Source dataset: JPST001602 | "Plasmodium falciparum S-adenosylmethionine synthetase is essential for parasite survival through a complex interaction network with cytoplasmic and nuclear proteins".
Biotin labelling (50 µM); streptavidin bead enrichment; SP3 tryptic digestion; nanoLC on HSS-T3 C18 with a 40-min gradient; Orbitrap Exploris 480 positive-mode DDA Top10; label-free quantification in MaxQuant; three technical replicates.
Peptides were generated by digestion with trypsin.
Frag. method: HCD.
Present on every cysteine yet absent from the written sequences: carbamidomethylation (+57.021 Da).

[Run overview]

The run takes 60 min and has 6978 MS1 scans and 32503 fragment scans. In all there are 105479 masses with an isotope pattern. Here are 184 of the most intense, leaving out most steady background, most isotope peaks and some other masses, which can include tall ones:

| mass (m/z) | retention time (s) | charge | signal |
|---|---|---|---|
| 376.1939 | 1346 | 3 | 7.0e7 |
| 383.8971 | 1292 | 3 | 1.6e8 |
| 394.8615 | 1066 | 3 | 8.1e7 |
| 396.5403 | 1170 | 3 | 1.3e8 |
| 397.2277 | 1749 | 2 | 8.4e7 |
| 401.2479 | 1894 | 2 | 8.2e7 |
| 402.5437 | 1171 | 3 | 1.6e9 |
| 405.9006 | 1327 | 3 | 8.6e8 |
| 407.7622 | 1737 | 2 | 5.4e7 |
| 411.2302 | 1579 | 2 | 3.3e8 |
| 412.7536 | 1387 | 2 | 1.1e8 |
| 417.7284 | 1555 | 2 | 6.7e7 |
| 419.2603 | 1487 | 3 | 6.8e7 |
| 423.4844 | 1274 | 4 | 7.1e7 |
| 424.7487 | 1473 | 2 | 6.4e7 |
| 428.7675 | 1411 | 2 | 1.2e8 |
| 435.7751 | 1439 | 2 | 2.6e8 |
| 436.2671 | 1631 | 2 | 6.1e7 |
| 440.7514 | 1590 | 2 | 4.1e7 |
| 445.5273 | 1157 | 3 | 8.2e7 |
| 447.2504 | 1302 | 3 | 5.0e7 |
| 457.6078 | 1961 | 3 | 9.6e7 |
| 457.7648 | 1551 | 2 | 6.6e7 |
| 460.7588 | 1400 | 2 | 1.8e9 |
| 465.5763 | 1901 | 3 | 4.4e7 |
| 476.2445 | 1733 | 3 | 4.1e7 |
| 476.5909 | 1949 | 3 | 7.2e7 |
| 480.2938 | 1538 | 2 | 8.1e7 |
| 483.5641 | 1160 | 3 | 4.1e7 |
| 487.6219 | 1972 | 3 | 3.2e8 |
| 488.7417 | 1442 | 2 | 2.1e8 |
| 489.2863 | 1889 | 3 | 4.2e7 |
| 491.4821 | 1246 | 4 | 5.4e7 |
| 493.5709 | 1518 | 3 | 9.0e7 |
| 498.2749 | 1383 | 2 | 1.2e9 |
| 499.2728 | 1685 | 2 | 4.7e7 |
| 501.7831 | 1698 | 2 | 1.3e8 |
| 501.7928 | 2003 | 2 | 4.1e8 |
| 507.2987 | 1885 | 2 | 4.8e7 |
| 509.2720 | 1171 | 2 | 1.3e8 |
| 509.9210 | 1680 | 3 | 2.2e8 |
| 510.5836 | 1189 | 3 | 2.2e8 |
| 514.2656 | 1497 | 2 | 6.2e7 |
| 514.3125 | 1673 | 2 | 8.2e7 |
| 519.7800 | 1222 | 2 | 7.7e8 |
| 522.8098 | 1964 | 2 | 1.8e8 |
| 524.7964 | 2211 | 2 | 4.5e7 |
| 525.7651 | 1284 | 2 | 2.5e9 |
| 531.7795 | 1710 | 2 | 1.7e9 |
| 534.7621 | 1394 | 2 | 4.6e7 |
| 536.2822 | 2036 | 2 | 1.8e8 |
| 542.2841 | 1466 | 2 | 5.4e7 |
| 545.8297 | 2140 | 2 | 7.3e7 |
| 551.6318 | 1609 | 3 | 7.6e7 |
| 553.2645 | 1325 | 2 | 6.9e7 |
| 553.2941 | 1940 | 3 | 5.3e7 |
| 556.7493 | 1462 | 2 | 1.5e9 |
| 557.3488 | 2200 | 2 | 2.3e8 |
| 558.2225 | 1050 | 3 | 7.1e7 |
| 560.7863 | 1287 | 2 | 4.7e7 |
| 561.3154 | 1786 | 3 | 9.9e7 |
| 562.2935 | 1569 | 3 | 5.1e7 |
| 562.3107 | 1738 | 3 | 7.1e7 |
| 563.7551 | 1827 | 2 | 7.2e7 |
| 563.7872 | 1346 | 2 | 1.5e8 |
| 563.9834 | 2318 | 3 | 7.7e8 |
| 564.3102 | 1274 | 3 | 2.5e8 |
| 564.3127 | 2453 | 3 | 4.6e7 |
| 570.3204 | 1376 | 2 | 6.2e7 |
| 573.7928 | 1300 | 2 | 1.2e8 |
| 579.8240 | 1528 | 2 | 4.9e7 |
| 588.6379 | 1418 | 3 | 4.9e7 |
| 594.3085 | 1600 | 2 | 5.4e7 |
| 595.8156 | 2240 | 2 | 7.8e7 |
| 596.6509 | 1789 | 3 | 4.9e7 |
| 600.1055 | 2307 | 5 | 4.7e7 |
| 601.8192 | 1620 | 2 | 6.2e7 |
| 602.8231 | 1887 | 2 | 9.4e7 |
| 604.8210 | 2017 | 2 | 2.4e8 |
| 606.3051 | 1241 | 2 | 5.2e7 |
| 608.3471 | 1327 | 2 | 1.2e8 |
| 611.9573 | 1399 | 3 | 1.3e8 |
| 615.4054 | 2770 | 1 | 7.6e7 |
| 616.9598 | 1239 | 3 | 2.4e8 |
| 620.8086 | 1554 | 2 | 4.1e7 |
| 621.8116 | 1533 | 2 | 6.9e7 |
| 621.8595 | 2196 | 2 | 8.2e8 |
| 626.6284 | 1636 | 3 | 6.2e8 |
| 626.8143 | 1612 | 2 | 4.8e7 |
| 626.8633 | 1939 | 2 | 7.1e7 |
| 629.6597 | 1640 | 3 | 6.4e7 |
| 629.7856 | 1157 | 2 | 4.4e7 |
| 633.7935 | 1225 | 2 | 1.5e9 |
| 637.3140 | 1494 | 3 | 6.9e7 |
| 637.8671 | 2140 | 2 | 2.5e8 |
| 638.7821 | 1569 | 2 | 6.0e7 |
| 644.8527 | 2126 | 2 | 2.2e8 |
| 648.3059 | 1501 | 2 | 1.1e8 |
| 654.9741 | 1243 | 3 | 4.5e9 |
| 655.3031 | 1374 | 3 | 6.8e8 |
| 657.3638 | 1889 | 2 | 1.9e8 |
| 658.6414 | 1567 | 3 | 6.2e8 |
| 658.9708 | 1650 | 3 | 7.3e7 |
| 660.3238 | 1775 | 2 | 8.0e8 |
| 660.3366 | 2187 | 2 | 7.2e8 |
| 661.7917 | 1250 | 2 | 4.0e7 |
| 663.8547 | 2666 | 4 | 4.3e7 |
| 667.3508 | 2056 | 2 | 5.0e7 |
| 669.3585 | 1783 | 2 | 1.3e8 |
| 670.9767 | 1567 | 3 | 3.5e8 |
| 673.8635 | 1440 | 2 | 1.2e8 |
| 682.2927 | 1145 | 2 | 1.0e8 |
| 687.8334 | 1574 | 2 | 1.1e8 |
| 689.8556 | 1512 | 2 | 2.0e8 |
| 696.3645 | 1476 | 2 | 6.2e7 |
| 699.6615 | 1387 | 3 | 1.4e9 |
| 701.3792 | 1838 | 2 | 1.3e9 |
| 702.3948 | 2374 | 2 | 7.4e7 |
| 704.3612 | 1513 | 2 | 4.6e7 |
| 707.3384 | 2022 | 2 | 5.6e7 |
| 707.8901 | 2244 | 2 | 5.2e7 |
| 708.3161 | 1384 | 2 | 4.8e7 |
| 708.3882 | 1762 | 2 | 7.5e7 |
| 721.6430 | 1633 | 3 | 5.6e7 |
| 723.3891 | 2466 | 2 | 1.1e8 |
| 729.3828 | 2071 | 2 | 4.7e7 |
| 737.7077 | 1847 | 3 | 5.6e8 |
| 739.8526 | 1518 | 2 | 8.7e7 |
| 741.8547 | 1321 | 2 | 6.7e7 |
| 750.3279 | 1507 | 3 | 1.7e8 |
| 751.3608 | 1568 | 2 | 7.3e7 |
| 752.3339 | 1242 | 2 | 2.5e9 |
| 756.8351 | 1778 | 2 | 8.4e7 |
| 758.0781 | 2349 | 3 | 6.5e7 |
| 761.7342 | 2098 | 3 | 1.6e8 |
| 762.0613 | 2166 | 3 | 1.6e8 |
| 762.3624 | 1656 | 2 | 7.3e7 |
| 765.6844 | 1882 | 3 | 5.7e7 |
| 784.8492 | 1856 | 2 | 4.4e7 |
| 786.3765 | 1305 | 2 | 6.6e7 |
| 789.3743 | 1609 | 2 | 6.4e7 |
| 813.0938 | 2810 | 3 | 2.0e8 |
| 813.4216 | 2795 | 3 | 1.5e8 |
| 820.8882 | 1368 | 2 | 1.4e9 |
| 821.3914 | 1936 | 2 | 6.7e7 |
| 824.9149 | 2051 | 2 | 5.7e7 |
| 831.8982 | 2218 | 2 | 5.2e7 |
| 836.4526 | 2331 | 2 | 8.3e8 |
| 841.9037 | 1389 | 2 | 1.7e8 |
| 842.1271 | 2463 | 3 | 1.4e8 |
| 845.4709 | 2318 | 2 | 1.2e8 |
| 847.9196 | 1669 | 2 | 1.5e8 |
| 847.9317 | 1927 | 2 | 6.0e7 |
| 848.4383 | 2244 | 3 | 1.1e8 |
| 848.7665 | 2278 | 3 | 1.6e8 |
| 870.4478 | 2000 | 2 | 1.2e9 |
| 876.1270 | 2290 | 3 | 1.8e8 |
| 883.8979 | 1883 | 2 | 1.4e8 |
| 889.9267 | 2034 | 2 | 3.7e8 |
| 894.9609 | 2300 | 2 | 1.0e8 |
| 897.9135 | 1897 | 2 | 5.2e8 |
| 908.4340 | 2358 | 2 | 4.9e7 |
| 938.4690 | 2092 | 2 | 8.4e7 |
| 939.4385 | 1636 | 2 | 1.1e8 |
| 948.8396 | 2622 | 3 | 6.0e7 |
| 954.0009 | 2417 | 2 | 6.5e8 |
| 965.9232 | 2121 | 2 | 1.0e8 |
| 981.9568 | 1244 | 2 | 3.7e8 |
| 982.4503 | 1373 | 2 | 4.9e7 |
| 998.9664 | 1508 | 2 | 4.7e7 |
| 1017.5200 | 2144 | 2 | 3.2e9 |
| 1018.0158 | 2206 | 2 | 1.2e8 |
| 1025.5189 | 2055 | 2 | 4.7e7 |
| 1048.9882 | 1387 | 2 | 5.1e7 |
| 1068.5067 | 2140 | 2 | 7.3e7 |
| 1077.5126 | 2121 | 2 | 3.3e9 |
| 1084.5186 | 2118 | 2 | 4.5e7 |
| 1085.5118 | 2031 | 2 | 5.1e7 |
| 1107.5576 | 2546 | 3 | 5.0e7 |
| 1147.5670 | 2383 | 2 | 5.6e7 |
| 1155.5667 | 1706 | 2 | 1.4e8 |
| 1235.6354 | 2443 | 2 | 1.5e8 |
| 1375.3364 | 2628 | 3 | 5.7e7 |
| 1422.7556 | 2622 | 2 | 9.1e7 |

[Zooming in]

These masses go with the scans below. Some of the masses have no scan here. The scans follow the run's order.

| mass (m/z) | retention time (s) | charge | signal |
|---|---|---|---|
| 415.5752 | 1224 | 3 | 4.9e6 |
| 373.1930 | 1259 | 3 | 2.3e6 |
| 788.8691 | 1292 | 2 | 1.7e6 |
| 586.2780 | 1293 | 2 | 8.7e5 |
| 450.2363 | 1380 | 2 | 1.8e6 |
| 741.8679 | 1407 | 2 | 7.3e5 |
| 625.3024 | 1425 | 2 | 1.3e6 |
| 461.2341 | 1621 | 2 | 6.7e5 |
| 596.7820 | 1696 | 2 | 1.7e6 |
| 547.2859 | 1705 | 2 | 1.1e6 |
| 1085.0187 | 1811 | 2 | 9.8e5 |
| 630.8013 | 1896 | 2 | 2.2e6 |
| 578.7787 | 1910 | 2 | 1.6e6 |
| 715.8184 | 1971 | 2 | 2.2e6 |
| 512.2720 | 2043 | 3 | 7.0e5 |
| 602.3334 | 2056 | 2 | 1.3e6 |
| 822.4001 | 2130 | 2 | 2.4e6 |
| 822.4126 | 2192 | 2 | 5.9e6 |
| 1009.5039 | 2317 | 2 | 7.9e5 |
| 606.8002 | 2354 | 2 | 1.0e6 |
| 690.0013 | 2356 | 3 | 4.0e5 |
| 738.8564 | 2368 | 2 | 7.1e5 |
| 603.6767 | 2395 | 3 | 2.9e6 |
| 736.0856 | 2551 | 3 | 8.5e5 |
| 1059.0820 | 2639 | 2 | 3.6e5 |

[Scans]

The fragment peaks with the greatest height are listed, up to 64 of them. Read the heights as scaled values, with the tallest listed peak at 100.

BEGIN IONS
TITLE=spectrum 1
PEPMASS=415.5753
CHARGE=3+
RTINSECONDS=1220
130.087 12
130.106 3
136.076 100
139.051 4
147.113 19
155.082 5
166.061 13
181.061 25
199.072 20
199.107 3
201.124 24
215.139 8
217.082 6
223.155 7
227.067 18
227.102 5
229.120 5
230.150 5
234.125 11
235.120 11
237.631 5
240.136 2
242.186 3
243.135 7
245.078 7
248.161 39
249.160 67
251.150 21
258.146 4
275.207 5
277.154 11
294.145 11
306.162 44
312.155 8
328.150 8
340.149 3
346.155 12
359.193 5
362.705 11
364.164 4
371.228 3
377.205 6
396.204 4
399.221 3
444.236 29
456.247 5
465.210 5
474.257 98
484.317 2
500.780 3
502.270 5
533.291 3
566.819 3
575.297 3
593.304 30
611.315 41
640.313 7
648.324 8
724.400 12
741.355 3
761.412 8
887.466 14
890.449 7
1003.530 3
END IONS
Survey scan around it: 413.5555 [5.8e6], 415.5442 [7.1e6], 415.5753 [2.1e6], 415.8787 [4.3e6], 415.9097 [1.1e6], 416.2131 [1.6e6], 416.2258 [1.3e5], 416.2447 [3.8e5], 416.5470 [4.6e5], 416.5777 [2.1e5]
Top candidate: LKLEIDEEKK
Reliability: good
Ions assigned:
147.11 y1
130.09 y1-NH3
648.32 y5
761.41 y6
890.45 y7
502.27 y8++
275.21 y2
258.15 y4-H2O++
242.19 b2
533.29 y4
1003.53 y8
484.32 b4
Likely interfering peptide: EDIYIHPETK (3+, m/z 415.54): b2 245.08, y2 248.16, y3 377.21, y4 474.26, y5 611.32, y6 724.40, y7 887.47

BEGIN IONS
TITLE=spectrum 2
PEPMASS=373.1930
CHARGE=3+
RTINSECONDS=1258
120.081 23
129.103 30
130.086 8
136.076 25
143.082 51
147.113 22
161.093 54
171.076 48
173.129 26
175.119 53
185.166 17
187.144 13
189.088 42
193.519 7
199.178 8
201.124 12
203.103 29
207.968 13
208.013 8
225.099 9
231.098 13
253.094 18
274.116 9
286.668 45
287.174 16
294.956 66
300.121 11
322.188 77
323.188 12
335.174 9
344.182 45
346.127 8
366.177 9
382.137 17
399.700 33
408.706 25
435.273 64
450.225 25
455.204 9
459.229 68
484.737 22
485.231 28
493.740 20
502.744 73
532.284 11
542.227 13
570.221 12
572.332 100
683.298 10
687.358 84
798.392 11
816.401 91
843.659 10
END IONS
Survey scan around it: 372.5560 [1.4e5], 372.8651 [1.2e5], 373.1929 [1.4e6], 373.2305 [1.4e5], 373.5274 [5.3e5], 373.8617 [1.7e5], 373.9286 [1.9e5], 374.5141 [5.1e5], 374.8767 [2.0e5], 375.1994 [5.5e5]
Top candidate: ISTEDHIFR
Reliability: firm
Ions assigned:
572.33 y4
816.40 y6
687.36 y5
322.19 y2
502.74 y8++
459.23 y7++
435.27 y3
161.09 internal-ST-CO
175.12 y1
171.08 internal-ST-H2O
286.67 y4++
344.18 y5++
189.09 internal-ST
399.70 y6-H2O++
203.10 internal-TE-CO
173.13 a2
450.23 y7-H2O++
408.71 y6++
120.08 Imm-F
493.74 y8-H2O++
253.09 internal-DH
382.14 internal-EDH
231.10 internal-TE
201.12 b2
798.39 y6-H2O
683.30 b6
366.18 internal-DHI
225.10 internal-DH-CO
335.17 y5-H2O++
346.13 internal-TED

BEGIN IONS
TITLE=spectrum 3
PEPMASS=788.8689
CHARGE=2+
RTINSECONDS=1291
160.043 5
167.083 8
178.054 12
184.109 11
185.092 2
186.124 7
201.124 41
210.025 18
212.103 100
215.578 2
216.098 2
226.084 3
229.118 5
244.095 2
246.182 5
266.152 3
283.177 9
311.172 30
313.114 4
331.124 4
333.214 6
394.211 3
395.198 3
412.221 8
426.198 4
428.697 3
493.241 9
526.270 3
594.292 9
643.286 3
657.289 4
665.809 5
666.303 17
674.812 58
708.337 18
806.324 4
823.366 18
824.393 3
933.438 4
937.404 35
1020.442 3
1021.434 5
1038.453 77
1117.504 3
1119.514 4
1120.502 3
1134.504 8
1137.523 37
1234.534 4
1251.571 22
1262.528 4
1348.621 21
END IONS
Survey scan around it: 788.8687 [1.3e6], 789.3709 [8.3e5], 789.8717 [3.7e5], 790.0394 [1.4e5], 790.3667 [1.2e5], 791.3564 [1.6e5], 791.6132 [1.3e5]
Top candidate: DIPNVTNDNTCSVK
Reliability: firm
Ions assigned:
212.10 internal-PN
1038.45 y9
674.81 y12++
201.12 a2
1137.52 y10
937.40 y8
311.17 internal-PNV
1251.57 y11
1348.62 y12
823.37 y7
708.34 y6
666.30 y12-NH3++
184.11 internal-PN-CO
594.29 y5
493.24 y4
412.22 internal-PNVT
333.21 y3
665.81 y12-H2O++
229.12 b2
1021.43 y9-NH3
246.18 y2
331.12 internal-TND
1234.53 y11-NH3
313.11 internal-TND-H2O
1119.51 y10-H2O
1120.50 y10-NH3
1020.44 y9-H2O
216.10 internal-TN

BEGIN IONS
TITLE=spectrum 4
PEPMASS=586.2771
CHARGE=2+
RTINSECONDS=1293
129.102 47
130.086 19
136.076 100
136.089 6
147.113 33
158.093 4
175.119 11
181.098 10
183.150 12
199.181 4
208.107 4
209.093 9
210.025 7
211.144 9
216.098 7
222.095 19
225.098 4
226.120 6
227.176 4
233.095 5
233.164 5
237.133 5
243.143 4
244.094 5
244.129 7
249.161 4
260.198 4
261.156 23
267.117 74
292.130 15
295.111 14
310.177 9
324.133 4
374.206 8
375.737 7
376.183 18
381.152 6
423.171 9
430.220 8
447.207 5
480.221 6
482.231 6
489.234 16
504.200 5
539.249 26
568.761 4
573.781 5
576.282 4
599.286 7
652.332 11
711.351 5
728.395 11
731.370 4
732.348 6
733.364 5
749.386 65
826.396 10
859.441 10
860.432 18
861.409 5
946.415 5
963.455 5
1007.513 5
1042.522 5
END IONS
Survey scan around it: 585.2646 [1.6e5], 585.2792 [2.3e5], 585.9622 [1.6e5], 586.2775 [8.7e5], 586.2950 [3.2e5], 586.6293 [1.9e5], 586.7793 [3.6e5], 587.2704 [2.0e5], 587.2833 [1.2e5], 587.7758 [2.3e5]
Top candidate: MYQPIYDNK
Reliability: firm
Ions assigned:
136.08 Imm-Y
267.12 a2
749.39 y6
129.10 y1-H2O
147.11 y1
539.25 y4
261.16 y2
130.09 y1-NH3
376.18 y3
489.23 internal-PIYD
292.13 internal-YQ
295.11 b2
183.15 internal-PI-CO
652.33 y5
859.44 y7-H2O
211.14 internal-PI
423.17 b3
430.22 y7-H2O++
374.21 internal-PIY
244.13 y2-NH3
226.12 internal-QP
731.37 y6-H2O

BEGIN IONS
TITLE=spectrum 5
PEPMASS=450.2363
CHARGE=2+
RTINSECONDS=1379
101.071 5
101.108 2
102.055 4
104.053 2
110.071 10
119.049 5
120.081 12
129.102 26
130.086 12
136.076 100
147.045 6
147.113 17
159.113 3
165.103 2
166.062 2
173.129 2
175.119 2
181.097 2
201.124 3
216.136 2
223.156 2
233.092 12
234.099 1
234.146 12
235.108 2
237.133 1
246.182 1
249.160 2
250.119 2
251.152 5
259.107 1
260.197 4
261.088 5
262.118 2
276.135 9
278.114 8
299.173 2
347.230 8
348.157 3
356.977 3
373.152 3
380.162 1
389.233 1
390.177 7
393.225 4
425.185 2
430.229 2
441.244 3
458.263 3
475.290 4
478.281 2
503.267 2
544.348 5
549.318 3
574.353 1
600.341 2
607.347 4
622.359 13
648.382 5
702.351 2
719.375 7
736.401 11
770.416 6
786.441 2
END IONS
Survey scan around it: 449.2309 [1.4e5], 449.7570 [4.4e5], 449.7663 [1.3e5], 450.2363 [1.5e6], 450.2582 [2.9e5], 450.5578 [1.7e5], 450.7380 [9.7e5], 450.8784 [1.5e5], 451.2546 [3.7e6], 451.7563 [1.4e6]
Top candidate: YNFQISK
Reliability: firm
Ions assigned:
136.08 Imm-Y
129.10 y1-H2O
147.11 y1
622.36 y5
120.08 Imm-F
234.15 y2
130.09 y1-NH3
736.40 y6
276.14 internal-FQ
347.23 y3
278.11 b2
390.18 internal-NFQ
719.38 y6-NH3
101.07 Imm-Q
261.09 b2-NH3
475.29 y4
458.26 y4-NH3
201.12 internal-IS
425.19 b3
101.11 Imm-K
173.13 internal-IS-CO
250.12 a2
262.12 internal-NF
216.14 y2-H2O

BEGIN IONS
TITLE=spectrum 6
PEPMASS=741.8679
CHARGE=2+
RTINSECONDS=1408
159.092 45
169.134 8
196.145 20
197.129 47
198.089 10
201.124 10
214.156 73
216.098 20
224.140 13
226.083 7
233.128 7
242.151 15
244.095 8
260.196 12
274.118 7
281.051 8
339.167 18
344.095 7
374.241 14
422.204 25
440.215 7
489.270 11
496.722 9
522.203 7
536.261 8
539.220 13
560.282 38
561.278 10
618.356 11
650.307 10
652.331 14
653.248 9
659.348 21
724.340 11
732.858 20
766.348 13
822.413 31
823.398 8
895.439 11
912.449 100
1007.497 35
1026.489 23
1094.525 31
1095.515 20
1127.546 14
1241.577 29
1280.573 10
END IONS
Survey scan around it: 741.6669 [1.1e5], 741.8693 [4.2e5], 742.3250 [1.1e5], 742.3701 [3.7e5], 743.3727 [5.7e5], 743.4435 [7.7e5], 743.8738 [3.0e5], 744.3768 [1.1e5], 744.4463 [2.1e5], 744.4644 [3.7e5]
Top candidate: QINTNPYYDNIK
Reliability: firm
Ions assigned:
912.45 y7
214.16 a2
1241.58 y10
1026.49 y8
732.86 prec-H2O++
216.10 internal-NT
339.17 b3-NH3
242.15 b2
1127.55 y9
652.33 y5
374.24 y3
224.14 b2-H2O
766.35 internal-PYYDNI
260.20 y2
489.27 y4
198.09 internal-NT-H2O
440.22 b4-NH3

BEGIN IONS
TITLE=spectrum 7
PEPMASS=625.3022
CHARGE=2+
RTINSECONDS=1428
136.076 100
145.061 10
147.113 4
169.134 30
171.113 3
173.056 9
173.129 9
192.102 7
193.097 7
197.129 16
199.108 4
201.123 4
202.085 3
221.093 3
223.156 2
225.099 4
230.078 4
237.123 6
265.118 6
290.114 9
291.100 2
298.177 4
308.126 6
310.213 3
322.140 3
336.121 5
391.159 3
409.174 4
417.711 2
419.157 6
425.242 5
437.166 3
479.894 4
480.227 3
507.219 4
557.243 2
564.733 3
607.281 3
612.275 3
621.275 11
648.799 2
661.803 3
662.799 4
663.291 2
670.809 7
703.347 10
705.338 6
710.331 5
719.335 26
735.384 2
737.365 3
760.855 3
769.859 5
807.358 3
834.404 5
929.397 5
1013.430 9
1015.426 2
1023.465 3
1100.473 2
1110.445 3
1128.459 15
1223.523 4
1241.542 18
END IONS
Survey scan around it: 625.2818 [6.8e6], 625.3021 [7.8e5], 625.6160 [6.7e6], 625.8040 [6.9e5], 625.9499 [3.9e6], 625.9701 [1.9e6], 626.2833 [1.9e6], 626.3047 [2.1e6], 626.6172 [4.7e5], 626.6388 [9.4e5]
Top candidate: SINTMPMDNVK
Reliability: good
Ions assigned:
703.35 y6
173.13 a2
201.12 b2
147.11 y1

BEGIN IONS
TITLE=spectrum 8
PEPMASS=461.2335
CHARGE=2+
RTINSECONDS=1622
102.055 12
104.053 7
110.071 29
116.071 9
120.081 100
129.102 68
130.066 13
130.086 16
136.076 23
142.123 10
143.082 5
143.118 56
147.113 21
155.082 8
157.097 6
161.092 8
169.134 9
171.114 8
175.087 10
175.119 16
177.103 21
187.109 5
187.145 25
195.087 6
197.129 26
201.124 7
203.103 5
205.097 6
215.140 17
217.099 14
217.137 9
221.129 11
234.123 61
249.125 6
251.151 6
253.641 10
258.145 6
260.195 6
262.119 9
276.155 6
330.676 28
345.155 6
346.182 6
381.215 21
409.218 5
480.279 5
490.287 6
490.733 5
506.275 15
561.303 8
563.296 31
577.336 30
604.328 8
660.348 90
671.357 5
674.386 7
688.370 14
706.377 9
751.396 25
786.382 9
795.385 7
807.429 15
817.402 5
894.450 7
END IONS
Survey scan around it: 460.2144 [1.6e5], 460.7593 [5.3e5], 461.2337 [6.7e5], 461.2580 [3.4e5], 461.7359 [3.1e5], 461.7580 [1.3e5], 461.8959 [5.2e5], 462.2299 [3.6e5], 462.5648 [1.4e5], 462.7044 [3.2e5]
Top candidate: NFPGPFSR
Reliability: firm
Ions assigned:
120.08 Imm-F
660.35 y6
234.12 a2
563.30 y5
330.68 y6++
175.12 y1
807.43 y7
506.28 y4
253.64 y4++
262.12 b2
409.22 y3

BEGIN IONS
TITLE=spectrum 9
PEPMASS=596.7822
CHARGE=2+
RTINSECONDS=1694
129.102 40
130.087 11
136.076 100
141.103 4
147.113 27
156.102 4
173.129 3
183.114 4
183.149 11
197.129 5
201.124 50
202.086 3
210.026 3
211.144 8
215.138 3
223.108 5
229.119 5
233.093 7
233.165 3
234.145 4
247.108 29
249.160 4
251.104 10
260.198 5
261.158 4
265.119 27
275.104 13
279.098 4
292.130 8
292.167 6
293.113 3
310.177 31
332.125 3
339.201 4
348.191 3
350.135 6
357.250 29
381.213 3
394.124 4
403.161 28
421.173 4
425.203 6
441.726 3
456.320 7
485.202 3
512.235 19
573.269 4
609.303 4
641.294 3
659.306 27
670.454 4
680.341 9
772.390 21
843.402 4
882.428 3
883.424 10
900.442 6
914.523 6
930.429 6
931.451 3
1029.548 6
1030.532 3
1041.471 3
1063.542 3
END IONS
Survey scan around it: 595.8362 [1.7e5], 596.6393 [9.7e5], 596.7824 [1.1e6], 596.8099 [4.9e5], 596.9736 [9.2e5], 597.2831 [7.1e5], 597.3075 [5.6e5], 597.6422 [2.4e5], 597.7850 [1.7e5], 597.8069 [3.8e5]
Top candidate: EYQLFSDYK
Reliability: firm
Ions assigned:
136.08 Imm-Y
129.10 y1-H2O
310.18 y2
403.16 b3-H2O
265.12 a2
659.31 y5
147.11 y1
772.39 y6
512.24 y4
275.10 b2-H2O
130.09 y1-NH3
883.42 y7-NH3
292.13 internal-YQ
292.17 y2-H2O
425.20 y3
900.44 y7
350.14 internal-FSD
261.16 internal-LF
421.17 b3
233.17 internal-LF-CO
348.19 internal-LFS
332.13 internal-FSD-H2O
293.11 b2
441.73 y7-H2O++
641.29 y5-H2O
Likely interfering peptide: YDDETIVPLK (2+, m/z 596.81): y2 260.20, b2 279.10, y3 357.25, b3 394.12, y4 456.32, y6 670.45, y8 914.52, y9 1029.55

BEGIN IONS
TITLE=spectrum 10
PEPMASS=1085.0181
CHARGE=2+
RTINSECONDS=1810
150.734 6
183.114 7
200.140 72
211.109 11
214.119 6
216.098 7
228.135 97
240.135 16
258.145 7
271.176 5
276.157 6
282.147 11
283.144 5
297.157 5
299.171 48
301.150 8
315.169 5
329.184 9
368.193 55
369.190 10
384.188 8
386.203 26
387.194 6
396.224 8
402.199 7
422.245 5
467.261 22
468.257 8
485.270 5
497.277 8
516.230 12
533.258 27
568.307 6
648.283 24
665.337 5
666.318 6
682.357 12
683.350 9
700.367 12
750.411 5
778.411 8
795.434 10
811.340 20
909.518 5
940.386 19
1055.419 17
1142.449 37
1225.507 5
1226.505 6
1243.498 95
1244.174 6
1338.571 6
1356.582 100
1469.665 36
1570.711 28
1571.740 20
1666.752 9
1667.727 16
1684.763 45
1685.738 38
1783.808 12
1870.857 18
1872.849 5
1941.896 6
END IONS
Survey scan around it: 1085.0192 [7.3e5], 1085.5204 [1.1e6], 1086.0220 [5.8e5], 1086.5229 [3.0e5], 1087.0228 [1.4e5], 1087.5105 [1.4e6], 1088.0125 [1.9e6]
Top candidate: NLASVNTIITSDEYDQEEK
Reliability: firm
Ions assigned:
1356.58 y11
228.14 b2
1243.50 y10
200.14 a2
368.19 b4-H2O
299.17 b3
1684.76 y14
1142.45 y9
1469.67 y12
1570.71 y13
533.26 y4
386.20 b4
648.28 y5
467.26 b5-H2O
811.34 y6
940.39 y7
1870.86 y16
1055.42 y8
1667.73 y14-NH3
700.37 b7
682.36 b7-H2O
516.23 y4-NH3
211.11 b2-NH3
282.15 b3-NH3
795.43 b8-H2O
1666.75 y14-H2O
329.18 internal-NTI
301.15 internal-SVN
258.15 y2-H2O
402.20 internal-SVNT
216.10 internal-NT
214.12 internal-VN
1338.57 y11-H2O
1941.90 y17
276.16 y2
315.17 internal-VNT
297.16 internal-VNT-H2O
485.27 b5
271.18 a3

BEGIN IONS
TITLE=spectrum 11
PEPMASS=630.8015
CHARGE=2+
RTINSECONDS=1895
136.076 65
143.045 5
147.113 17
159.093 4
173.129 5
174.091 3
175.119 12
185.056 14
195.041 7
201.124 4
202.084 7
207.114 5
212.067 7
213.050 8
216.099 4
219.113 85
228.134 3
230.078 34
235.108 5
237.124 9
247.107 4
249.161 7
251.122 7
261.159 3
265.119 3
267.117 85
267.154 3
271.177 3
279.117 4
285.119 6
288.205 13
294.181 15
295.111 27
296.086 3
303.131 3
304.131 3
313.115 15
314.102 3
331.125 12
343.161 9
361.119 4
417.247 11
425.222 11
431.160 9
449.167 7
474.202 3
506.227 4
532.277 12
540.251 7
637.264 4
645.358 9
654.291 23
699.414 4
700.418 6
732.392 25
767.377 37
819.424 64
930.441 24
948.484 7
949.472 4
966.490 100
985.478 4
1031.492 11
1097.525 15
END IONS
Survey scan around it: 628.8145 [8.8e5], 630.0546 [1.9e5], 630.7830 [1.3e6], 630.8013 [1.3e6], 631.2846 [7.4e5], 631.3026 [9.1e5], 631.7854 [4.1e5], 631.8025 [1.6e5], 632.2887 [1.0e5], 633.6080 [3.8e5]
Top candidate: YMFSSIDEIR
Reliability: firm
Ions assigned:
966.49 y8
267.12 a2
136.08 Imm-Y
819.42 y7
295.11 b2
732.39 y6
1097.53 y9
288.21 y2
175.12 y1
532.28 y4
417.25 y3
645.36 y5
251.12 internal-MF-CO
948.48 y8-H2O
235.11 internal-FS
207.11 internal-FS-CO
173.13 internal-SI-CO
201.12 internal-SI
949.47 y8-NH3
279.12 internal-MF
271.18 y2-NH3
Likely interfering peptide: DNTYLNDMFK (2+, m/z 630.78): y1 147.11, b2 230.08, y2 294.18, b3 331.13, y3 425.22, y4 540.25, y5 654.29, y6 767.38, y7 930.44, y8 1031.49

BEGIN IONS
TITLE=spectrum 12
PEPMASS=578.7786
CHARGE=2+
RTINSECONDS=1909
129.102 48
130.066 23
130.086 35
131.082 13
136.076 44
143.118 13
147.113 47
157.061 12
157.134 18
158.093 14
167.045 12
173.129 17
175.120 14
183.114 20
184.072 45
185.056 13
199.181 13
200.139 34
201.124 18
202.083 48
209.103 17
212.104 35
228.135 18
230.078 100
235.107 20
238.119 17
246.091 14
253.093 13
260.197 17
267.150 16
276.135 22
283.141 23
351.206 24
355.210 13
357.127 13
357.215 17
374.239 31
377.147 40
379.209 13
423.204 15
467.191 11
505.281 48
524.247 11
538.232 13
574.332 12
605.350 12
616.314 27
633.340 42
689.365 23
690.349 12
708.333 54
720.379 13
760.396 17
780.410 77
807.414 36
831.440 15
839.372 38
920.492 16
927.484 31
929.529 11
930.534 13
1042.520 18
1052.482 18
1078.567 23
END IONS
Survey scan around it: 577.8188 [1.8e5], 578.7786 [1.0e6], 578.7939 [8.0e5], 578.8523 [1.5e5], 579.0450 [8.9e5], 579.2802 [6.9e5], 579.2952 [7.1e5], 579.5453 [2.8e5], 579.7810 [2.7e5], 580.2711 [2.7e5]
Top candidate: NDFFQMNIK
Reliability: firm
Ions assigned:
230.08 b2
780.41 y6
505.28 y4
202.08 a2
129.10 y1-H2O
147.11 y1
633.34 y5
377.15 b3
130.09 y1-NH3
927.48 y7
374.24 y3
616.31 y5-NH3
260.20 y2
357.22 y3-NH3
423.20 internal-FFQ
538.23 internal-DFFQ

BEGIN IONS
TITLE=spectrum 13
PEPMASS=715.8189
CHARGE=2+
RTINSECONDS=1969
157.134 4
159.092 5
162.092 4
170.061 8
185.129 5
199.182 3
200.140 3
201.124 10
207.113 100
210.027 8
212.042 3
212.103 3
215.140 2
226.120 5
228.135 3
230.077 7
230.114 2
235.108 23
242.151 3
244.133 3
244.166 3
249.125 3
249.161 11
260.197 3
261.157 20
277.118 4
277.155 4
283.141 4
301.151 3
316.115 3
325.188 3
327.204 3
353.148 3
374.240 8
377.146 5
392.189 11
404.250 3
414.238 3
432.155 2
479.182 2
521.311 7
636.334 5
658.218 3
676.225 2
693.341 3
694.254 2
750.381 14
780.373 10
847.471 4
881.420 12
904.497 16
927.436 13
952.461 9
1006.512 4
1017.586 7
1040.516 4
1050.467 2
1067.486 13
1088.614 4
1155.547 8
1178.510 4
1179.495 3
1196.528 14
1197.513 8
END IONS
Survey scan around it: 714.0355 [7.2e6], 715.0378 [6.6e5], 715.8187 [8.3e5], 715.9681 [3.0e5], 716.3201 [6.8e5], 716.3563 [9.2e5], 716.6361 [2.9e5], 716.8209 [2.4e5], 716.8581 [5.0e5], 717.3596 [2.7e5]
Top candidate: SFEDAMNDFINK
Reliability: firm
Ions assigned:
207.11 a2
235.11 b2
261.16 y2
750.38 y6
1196.53 y10
1067.49 y9
881.42 y7
952.46 y8
374.24 y3
230.08 internal-ND
521.31 y4
636.33 y5
377.15 internal-NDF
1178.51 y10-H2O
277.12 internal-FE
249.13 internal-FE-CO
1179.50 y10-NH3
228.14 internal-IN
244.13 y2-NH3
200.14 internal-IN-CO
316.12 internal-EDA
432.16 internal-DAMN
1050.47 y9-NH3
479.18 b4
Likely interfering peptide: IAGTAIGGGTLMGLAK (2+, m/z 715.91): b2 185.13, b3 242.15, b5 414.24, y9 847.47, y10 904.50, y11 1017.59, y12 1088.61

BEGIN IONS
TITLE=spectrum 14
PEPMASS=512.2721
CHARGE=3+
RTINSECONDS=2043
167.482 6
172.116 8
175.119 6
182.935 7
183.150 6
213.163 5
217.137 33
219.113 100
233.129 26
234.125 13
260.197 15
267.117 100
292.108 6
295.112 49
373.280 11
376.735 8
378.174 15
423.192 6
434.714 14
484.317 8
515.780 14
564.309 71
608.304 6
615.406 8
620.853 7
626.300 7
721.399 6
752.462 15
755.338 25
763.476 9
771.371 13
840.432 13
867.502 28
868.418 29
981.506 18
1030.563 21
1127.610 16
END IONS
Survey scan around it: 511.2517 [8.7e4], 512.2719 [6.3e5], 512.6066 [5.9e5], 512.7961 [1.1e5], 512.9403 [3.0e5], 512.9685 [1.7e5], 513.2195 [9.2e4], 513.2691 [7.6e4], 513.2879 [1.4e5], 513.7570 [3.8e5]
Top candidate: YMIPYDHLELIK
Reliability: firm
Ions assigned:
267.12 a2
564.31 y9++
295.11 b2
867.50 y7
755.34 internal-PYDHLE
1030.56 y8
1127.61 y9
260.20 y2
752.46 y6
515.78 y8++
373.28 y3
376.74 y6++
615.41 y5
484.32 y4-H2O
620.85 y10++

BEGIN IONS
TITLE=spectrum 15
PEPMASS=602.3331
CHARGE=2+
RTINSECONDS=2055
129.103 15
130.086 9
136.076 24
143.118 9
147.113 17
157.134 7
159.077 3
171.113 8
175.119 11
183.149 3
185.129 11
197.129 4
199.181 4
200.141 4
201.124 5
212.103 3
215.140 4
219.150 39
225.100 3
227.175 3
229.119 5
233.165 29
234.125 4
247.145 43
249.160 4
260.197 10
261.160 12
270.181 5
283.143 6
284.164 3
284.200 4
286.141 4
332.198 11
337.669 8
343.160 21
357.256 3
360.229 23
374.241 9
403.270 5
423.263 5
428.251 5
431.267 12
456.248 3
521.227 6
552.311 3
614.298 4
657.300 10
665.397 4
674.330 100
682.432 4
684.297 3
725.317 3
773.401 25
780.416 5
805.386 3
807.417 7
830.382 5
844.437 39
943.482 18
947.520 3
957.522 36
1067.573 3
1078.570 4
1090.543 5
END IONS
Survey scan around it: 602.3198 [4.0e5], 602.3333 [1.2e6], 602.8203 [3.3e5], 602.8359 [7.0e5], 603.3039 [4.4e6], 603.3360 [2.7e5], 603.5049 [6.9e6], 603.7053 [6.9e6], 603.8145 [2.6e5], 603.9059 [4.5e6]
Top candidate: VFLAVPLCER
Reliability: firm
Ions assigned:
674.33 y5
247.15 b2
219.15 a2
844.44 y7
957.52 y8
233.17 internal-FL-CO
773.40 y6
360.23 b3
431.27 b4
261.16 internal-FL
175.12 y1
185.13 internal-LA
332.20 internal-FLA
657.30 y5-NH3
143.12 internal-AV-CO
171.11 internal-AV
337.67 y5++
157.13 internal-LA-CO
403.27 a4
284.20 internal-LAV
197.13 internal-VP

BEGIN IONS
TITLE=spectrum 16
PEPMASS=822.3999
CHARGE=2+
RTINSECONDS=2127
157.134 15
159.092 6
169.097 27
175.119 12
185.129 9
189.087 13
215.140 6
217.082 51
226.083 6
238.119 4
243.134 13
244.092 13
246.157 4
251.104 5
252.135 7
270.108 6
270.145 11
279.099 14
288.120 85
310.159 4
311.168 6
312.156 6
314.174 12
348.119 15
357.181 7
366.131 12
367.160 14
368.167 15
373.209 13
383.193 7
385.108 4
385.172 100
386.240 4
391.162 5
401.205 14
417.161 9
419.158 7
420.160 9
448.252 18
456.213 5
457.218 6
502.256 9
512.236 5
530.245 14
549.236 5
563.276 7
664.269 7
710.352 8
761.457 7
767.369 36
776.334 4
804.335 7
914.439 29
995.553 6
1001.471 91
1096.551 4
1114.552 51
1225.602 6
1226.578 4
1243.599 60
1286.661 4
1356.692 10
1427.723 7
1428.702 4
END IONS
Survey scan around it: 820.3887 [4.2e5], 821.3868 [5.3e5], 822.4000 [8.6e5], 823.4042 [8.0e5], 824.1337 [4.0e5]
Top candidate: SEAIEISFGFDTATR
Reliability: firm
Ions assigned:
1001.47 y9
288.12 b3
1243.60 y11
217.08 b2
1114.55 y10
767.37 y7
914.44 y8
448.25 y4
157.13 internal-AI-CO
530.25 b5
401.21 b4
373.21 a4
243.13 internal-IE
189.09 a2
314.17 internal-EAI
175.12 y1
1356.69 y12
185.13 internal-AI
710.35 y6
563.28 y5
383.19 b4-H2O
1427.72 y13
270.11 b3-H2O
1225.60 y11-H2O
215.14 internal-IE-CO
512.24 b5-H2O
1226.58 y11-NH3
1096.55 y10-H2O

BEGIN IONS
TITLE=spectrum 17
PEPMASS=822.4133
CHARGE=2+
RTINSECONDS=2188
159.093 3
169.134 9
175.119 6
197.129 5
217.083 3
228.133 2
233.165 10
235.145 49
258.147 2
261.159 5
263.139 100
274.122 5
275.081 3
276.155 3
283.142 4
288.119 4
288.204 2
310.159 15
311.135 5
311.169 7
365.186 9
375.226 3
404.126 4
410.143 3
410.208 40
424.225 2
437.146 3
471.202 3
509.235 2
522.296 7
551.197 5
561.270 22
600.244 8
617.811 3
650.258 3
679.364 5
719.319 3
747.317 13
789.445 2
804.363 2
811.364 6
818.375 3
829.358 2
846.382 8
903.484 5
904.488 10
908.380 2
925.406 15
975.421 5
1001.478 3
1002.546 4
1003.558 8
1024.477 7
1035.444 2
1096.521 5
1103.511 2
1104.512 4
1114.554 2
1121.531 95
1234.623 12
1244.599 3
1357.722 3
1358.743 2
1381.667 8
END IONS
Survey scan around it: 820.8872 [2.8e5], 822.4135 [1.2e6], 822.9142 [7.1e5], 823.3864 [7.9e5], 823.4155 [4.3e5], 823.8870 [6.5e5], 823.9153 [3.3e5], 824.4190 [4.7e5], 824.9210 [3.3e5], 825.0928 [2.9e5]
Top candidate: VYFLPVNCEFVEK
Reliability: firm
Ions assigned:
263.14 b2
1121.53 y9
235.15 a2
410.21 b3
561.27 y9++
925.41 y7
747.32 internal-PVNCEF
1234.62 y10
233.17 internal-FL-CO
169.13 internal-PV-CO
600.24 internal-PVNCE
1381.67 y11
1024.48 y8
522.30 y4
311.17 internal-PVN
811.36 y6
197.13 internal-PV
261.16 internal-FL
404.13 internal-NCE
1104.51 b9-H2O
471.20 internal-PVNC
375.23 y3
275.08 internal-NC
276.16 y2
437.15 internal-CEF
617.81 y10++
908.38 y7-NH3
1103.51 y9-H2O
424.23 internal-YFL
258.15 y2-H2O

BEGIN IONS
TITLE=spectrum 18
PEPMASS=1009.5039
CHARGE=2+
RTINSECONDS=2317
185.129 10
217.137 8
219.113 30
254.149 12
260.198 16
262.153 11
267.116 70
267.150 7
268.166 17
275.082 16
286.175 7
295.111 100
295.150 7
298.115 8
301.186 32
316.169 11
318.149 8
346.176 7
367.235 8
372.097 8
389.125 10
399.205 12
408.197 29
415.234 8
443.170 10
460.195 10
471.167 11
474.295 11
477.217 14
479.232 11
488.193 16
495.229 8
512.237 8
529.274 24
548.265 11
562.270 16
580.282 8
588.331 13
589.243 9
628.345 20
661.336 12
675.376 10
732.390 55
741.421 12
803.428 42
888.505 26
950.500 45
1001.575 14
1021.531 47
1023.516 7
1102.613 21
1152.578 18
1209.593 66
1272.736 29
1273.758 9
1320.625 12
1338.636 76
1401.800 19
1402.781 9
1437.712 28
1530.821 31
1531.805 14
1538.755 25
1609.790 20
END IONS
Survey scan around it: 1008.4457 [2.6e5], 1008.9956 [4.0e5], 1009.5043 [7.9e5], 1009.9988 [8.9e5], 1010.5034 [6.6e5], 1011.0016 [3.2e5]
Top candidate: GGCNVEEGLTIFLVNNPGK
Reliability: firm
Ions assigned:
301.19 y3
1530.82 y14
1272.74 y12
888.51 y8
529.27 y5
1102.61 y10
628.35 y6
1401.80 y13
488.19 b5
275.08 b3
1001.58 y9
741.42 y7
471.17 b5-NH3
460.20 a5
389.13 b4
512.24 y5-NH3
415.23 y4
372.10 b4-NH3
Likely interfering peptide: YMIATVEGMAFAGSNDVLK (2+, m/z 1008.99): y2 260.20, b2 295.11, b3 408.20, y4 474.30, b4 479.23, b5 580.28, y7 732.39, y8 803.43, y9 950.50, y10 1021.53, y11 1152.58, y12 1209.59, y13 1338.64, y14 1437.71, y15 1538.76, y16 1609.79

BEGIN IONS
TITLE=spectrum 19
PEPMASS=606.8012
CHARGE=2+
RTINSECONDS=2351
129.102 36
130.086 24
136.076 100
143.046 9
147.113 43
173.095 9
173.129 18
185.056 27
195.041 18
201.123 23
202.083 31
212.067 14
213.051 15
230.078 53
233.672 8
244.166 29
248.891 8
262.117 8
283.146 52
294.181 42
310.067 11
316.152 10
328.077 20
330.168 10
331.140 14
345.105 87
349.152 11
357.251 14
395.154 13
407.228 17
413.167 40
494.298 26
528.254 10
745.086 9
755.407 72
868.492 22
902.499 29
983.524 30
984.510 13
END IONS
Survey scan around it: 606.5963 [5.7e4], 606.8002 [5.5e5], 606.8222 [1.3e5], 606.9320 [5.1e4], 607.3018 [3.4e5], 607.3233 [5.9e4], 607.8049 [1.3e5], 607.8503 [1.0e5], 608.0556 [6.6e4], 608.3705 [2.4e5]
Top candidate: DNDLFNSLFK
Reliability: firm
Ions assigned:
345.11 b3
755.41 y6
230.08 b2
147.11 y1
294.18 y2
129.10 y1-H2O
202.08 a2
983.52 y8
494.30 y4
130.09 y1-NH3
201.12 internal-SL
868.49 y7
328.08 b3-NH3
173.13 internal-SL-CO
213.05 b2-NH3
212.07 b2-H2O
331.14 internal-FNS-H2O
349.15 internal-FNS
262.12 internal-FN

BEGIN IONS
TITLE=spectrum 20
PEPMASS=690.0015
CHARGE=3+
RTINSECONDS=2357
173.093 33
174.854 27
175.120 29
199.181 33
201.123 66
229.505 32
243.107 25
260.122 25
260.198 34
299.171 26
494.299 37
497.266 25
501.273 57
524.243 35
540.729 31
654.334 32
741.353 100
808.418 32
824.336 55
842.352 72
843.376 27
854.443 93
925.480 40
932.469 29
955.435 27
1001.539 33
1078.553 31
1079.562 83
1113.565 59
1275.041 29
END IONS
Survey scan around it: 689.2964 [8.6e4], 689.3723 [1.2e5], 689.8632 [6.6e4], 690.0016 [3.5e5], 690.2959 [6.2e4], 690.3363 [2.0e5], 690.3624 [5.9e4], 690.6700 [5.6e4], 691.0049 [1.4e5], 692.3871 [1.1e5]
Top candidate: DIHGTGCTLSTAISCFLSK
Reliability: good
Ions assigned:
741.35 y6
854.44 y7
842.35 b8
201.12 a2
1113.57 y10
824.34 b8-H2O
925.48 y8
494.30 y4
524.24 b5
173.09 internal-TA
654.33 y5
955.44 b9

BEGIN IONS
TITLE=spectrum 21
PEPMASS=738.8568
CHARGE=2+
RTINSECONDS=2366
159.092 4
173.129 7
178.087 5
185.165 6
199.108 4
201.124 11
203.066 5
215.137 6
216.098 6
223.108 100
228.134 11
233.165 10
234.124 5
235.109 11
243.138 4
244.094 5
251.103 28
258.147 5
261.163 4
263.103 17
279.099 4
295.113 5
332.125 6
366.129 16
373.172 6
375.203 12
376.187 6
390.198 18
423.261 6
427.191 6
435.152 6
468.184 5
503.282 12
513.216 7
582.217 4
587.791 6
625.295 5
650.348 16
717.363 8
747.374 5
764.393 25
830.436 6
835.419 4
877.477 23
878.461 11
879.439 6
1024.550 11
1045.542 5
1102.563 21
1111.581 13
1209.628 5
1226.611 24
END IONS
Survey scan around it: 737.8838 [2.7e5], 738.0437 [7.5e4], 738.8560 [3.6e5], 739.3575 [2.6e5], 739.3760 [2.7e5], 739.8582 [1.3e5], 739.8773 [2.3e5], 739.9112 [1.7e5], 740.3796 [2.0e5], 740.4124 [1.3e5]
Top candidate: SYDSFLNFLNEK
Reliability: firm
Ions assigned:
223.11 a2
251.10 b2
764.39 y6
1226.61 y10
877.48 y7
390.20 y3
650.35 y5
366.13 b3
1111.58 y9
375.20 internal-FLN
503.28 y4
1024.55 y8
228.13 internal-LN
235.11 internal-SF
435.15 b4-H2O
216.10 internal-NE-CO
373.17 y3-NH3
203.07 internal-DS
244.09 internal-NE
258.15 y2-H2O
747.37 y6-NH3
279.10 internal-YD
582.22 b5-H2O

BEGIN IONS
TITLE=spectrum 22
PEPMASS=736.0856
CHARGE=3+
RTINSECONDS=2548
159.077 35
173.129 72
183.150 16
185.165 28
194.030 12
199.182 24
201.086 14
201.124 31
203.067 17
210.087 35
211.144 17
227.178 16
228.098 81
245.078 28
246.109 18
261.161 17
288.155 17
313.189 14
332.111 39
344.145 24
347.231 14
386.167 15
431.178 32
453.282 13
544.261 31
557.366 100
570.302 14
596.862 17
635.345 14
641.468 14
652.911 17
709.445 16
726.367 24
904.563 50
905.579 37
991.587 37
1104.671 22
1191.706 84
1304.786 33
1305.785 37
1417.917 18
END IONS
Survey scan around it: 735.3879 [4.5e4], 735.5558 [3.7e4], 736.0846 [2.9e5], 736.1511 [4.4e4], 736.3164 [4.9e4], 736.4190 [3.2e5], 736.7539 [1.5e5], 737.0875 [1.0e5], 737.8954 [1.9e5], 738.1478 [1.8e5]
Top candidate: ASSLSDEVLISLSPHIPISIK
Reliability: firm
Ions assigned:
557.37 y5
1191.71 y11
228.10 b3-H2O
173.13 internal-SL-CO
904.56 y8
332.11 internal-SDE
991.59 y9
1305.79 y12 isotope
159.08 b2
1304.79 y12
431.18 internal-SDEV
201.12 internal-SL
245.08 internal-DE
344.15 internal-DEV
199.18 internal-LI-CO
1104.67 y10
246.11 b3
288.16 internal-SSL
211.14 internal-IP
652.91 y12++
203.07 internal-SD
183.15 internal-IP-CO
227.18 internal-LI
709.45 y13++
347.23 y3

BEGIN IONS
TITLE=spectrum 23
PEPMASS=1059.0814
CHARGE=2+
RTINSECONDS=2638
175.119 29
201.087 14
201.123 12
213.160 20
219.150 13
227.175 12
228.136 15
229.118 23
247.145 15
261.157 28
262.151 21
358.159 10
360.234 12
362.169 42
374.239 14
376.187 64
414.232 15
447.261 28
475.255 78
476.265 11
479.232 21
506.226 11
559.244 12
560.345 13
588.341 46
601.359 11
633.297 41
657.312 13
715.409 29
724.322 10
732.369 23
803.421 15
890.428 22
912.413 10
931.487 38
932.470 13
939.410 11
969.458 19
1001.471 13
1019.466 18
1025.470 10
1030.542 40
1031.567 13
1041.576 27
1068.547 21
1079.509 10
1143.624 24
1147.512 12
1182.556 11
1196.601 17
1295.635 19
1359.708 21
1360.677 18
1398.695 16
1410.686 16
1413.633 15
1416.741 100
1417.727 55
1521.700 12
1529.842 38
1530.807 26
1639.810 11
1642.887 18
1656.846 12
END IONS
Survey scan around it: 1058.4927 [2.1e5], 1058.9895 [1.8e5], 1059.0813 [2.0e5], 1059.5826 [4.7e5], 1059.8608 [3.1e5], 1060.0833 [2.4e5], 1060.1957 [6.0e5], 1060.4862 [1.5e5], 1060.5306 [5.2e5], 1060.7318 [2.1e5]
Top candidate: IDFVLIGSEIVTDNGGIINK
Reliability: firm
Ions assigned:
1416.74 y14
475.26 b4
376.19 b3
588.34 b5
362.17 internal-DFV
1030.54 y10
931.49 y9
1529.84 y15
715.41 y7
261.16 y2
447.26 a4
1143.62 y11
229.12 b2
1359.71 y13
213.16 internal-VL
1642.89 y16
1398.70 y14-H2O
228.14 internal-IN
247.15 internal-FV
374.24 y3
560.35 a5
219.15 internal-FV-CO
201.12 a2
227.18 internal-LI
601.36 y6
Likely interfering peptide: IKEEDGNIEEAANILQDVQVETFISMNK (3+, m/z 1059.86): y4 479.23, y9 1068.55, y10 1196.60, y12 1410.69, b15 1639.81

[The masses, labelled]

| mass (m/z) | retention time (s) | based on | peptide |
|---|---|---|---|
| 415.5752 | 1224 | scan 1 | LKLEIDEEKK |
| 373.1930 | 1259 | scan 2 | ISTEDHIFR |
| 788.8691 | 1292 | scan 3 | DIPNVTNDNTCSVK |
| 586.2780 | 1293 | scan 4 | MYQPIYDNK |
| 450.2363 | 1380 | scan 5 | YNFQISK |
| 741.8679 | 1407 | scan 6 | QINTNPYYDNIK |
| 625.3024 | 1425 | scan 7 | SINTMPMDNVK |
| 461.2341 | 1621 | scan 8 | NFPGPFSR |
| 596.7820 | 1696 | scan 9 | EYQLFSDYK |
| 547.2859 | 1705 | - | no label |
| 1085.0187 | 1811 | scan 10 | NLASVNTIITSDEYDQEEK |
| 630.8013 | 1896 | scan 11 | YMFSSIDEIR |
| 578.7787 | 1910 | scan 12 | NDFFQMNIK |
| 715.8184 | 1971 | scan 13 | SFEDAMNDFINK |
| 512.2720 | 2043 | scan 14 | YMIPYDHLELIK |
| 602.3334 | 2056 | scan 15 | VFLAVPLCER |
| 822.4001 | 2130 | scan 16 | SEAIEISFGFDTATR |
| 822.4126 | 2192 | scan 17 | VYFLPVNCEFVEK |
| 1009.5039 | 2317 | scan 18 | GGCNVEEGLTIFLVNNPGK |
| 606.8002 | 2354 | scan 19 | DNDLFNSLFK |
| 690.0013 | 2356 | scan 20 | DIHGTGCTLSTAISCFLSK |
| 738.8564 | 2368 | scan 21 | SYDSFLNFLNEK |
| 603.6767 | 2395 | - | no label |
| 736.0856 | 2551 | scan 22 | ASSLSDEVLISLSPHIPISIK |
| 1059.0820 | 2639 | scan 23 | IDFVLIGSEIVTDNGGIINK |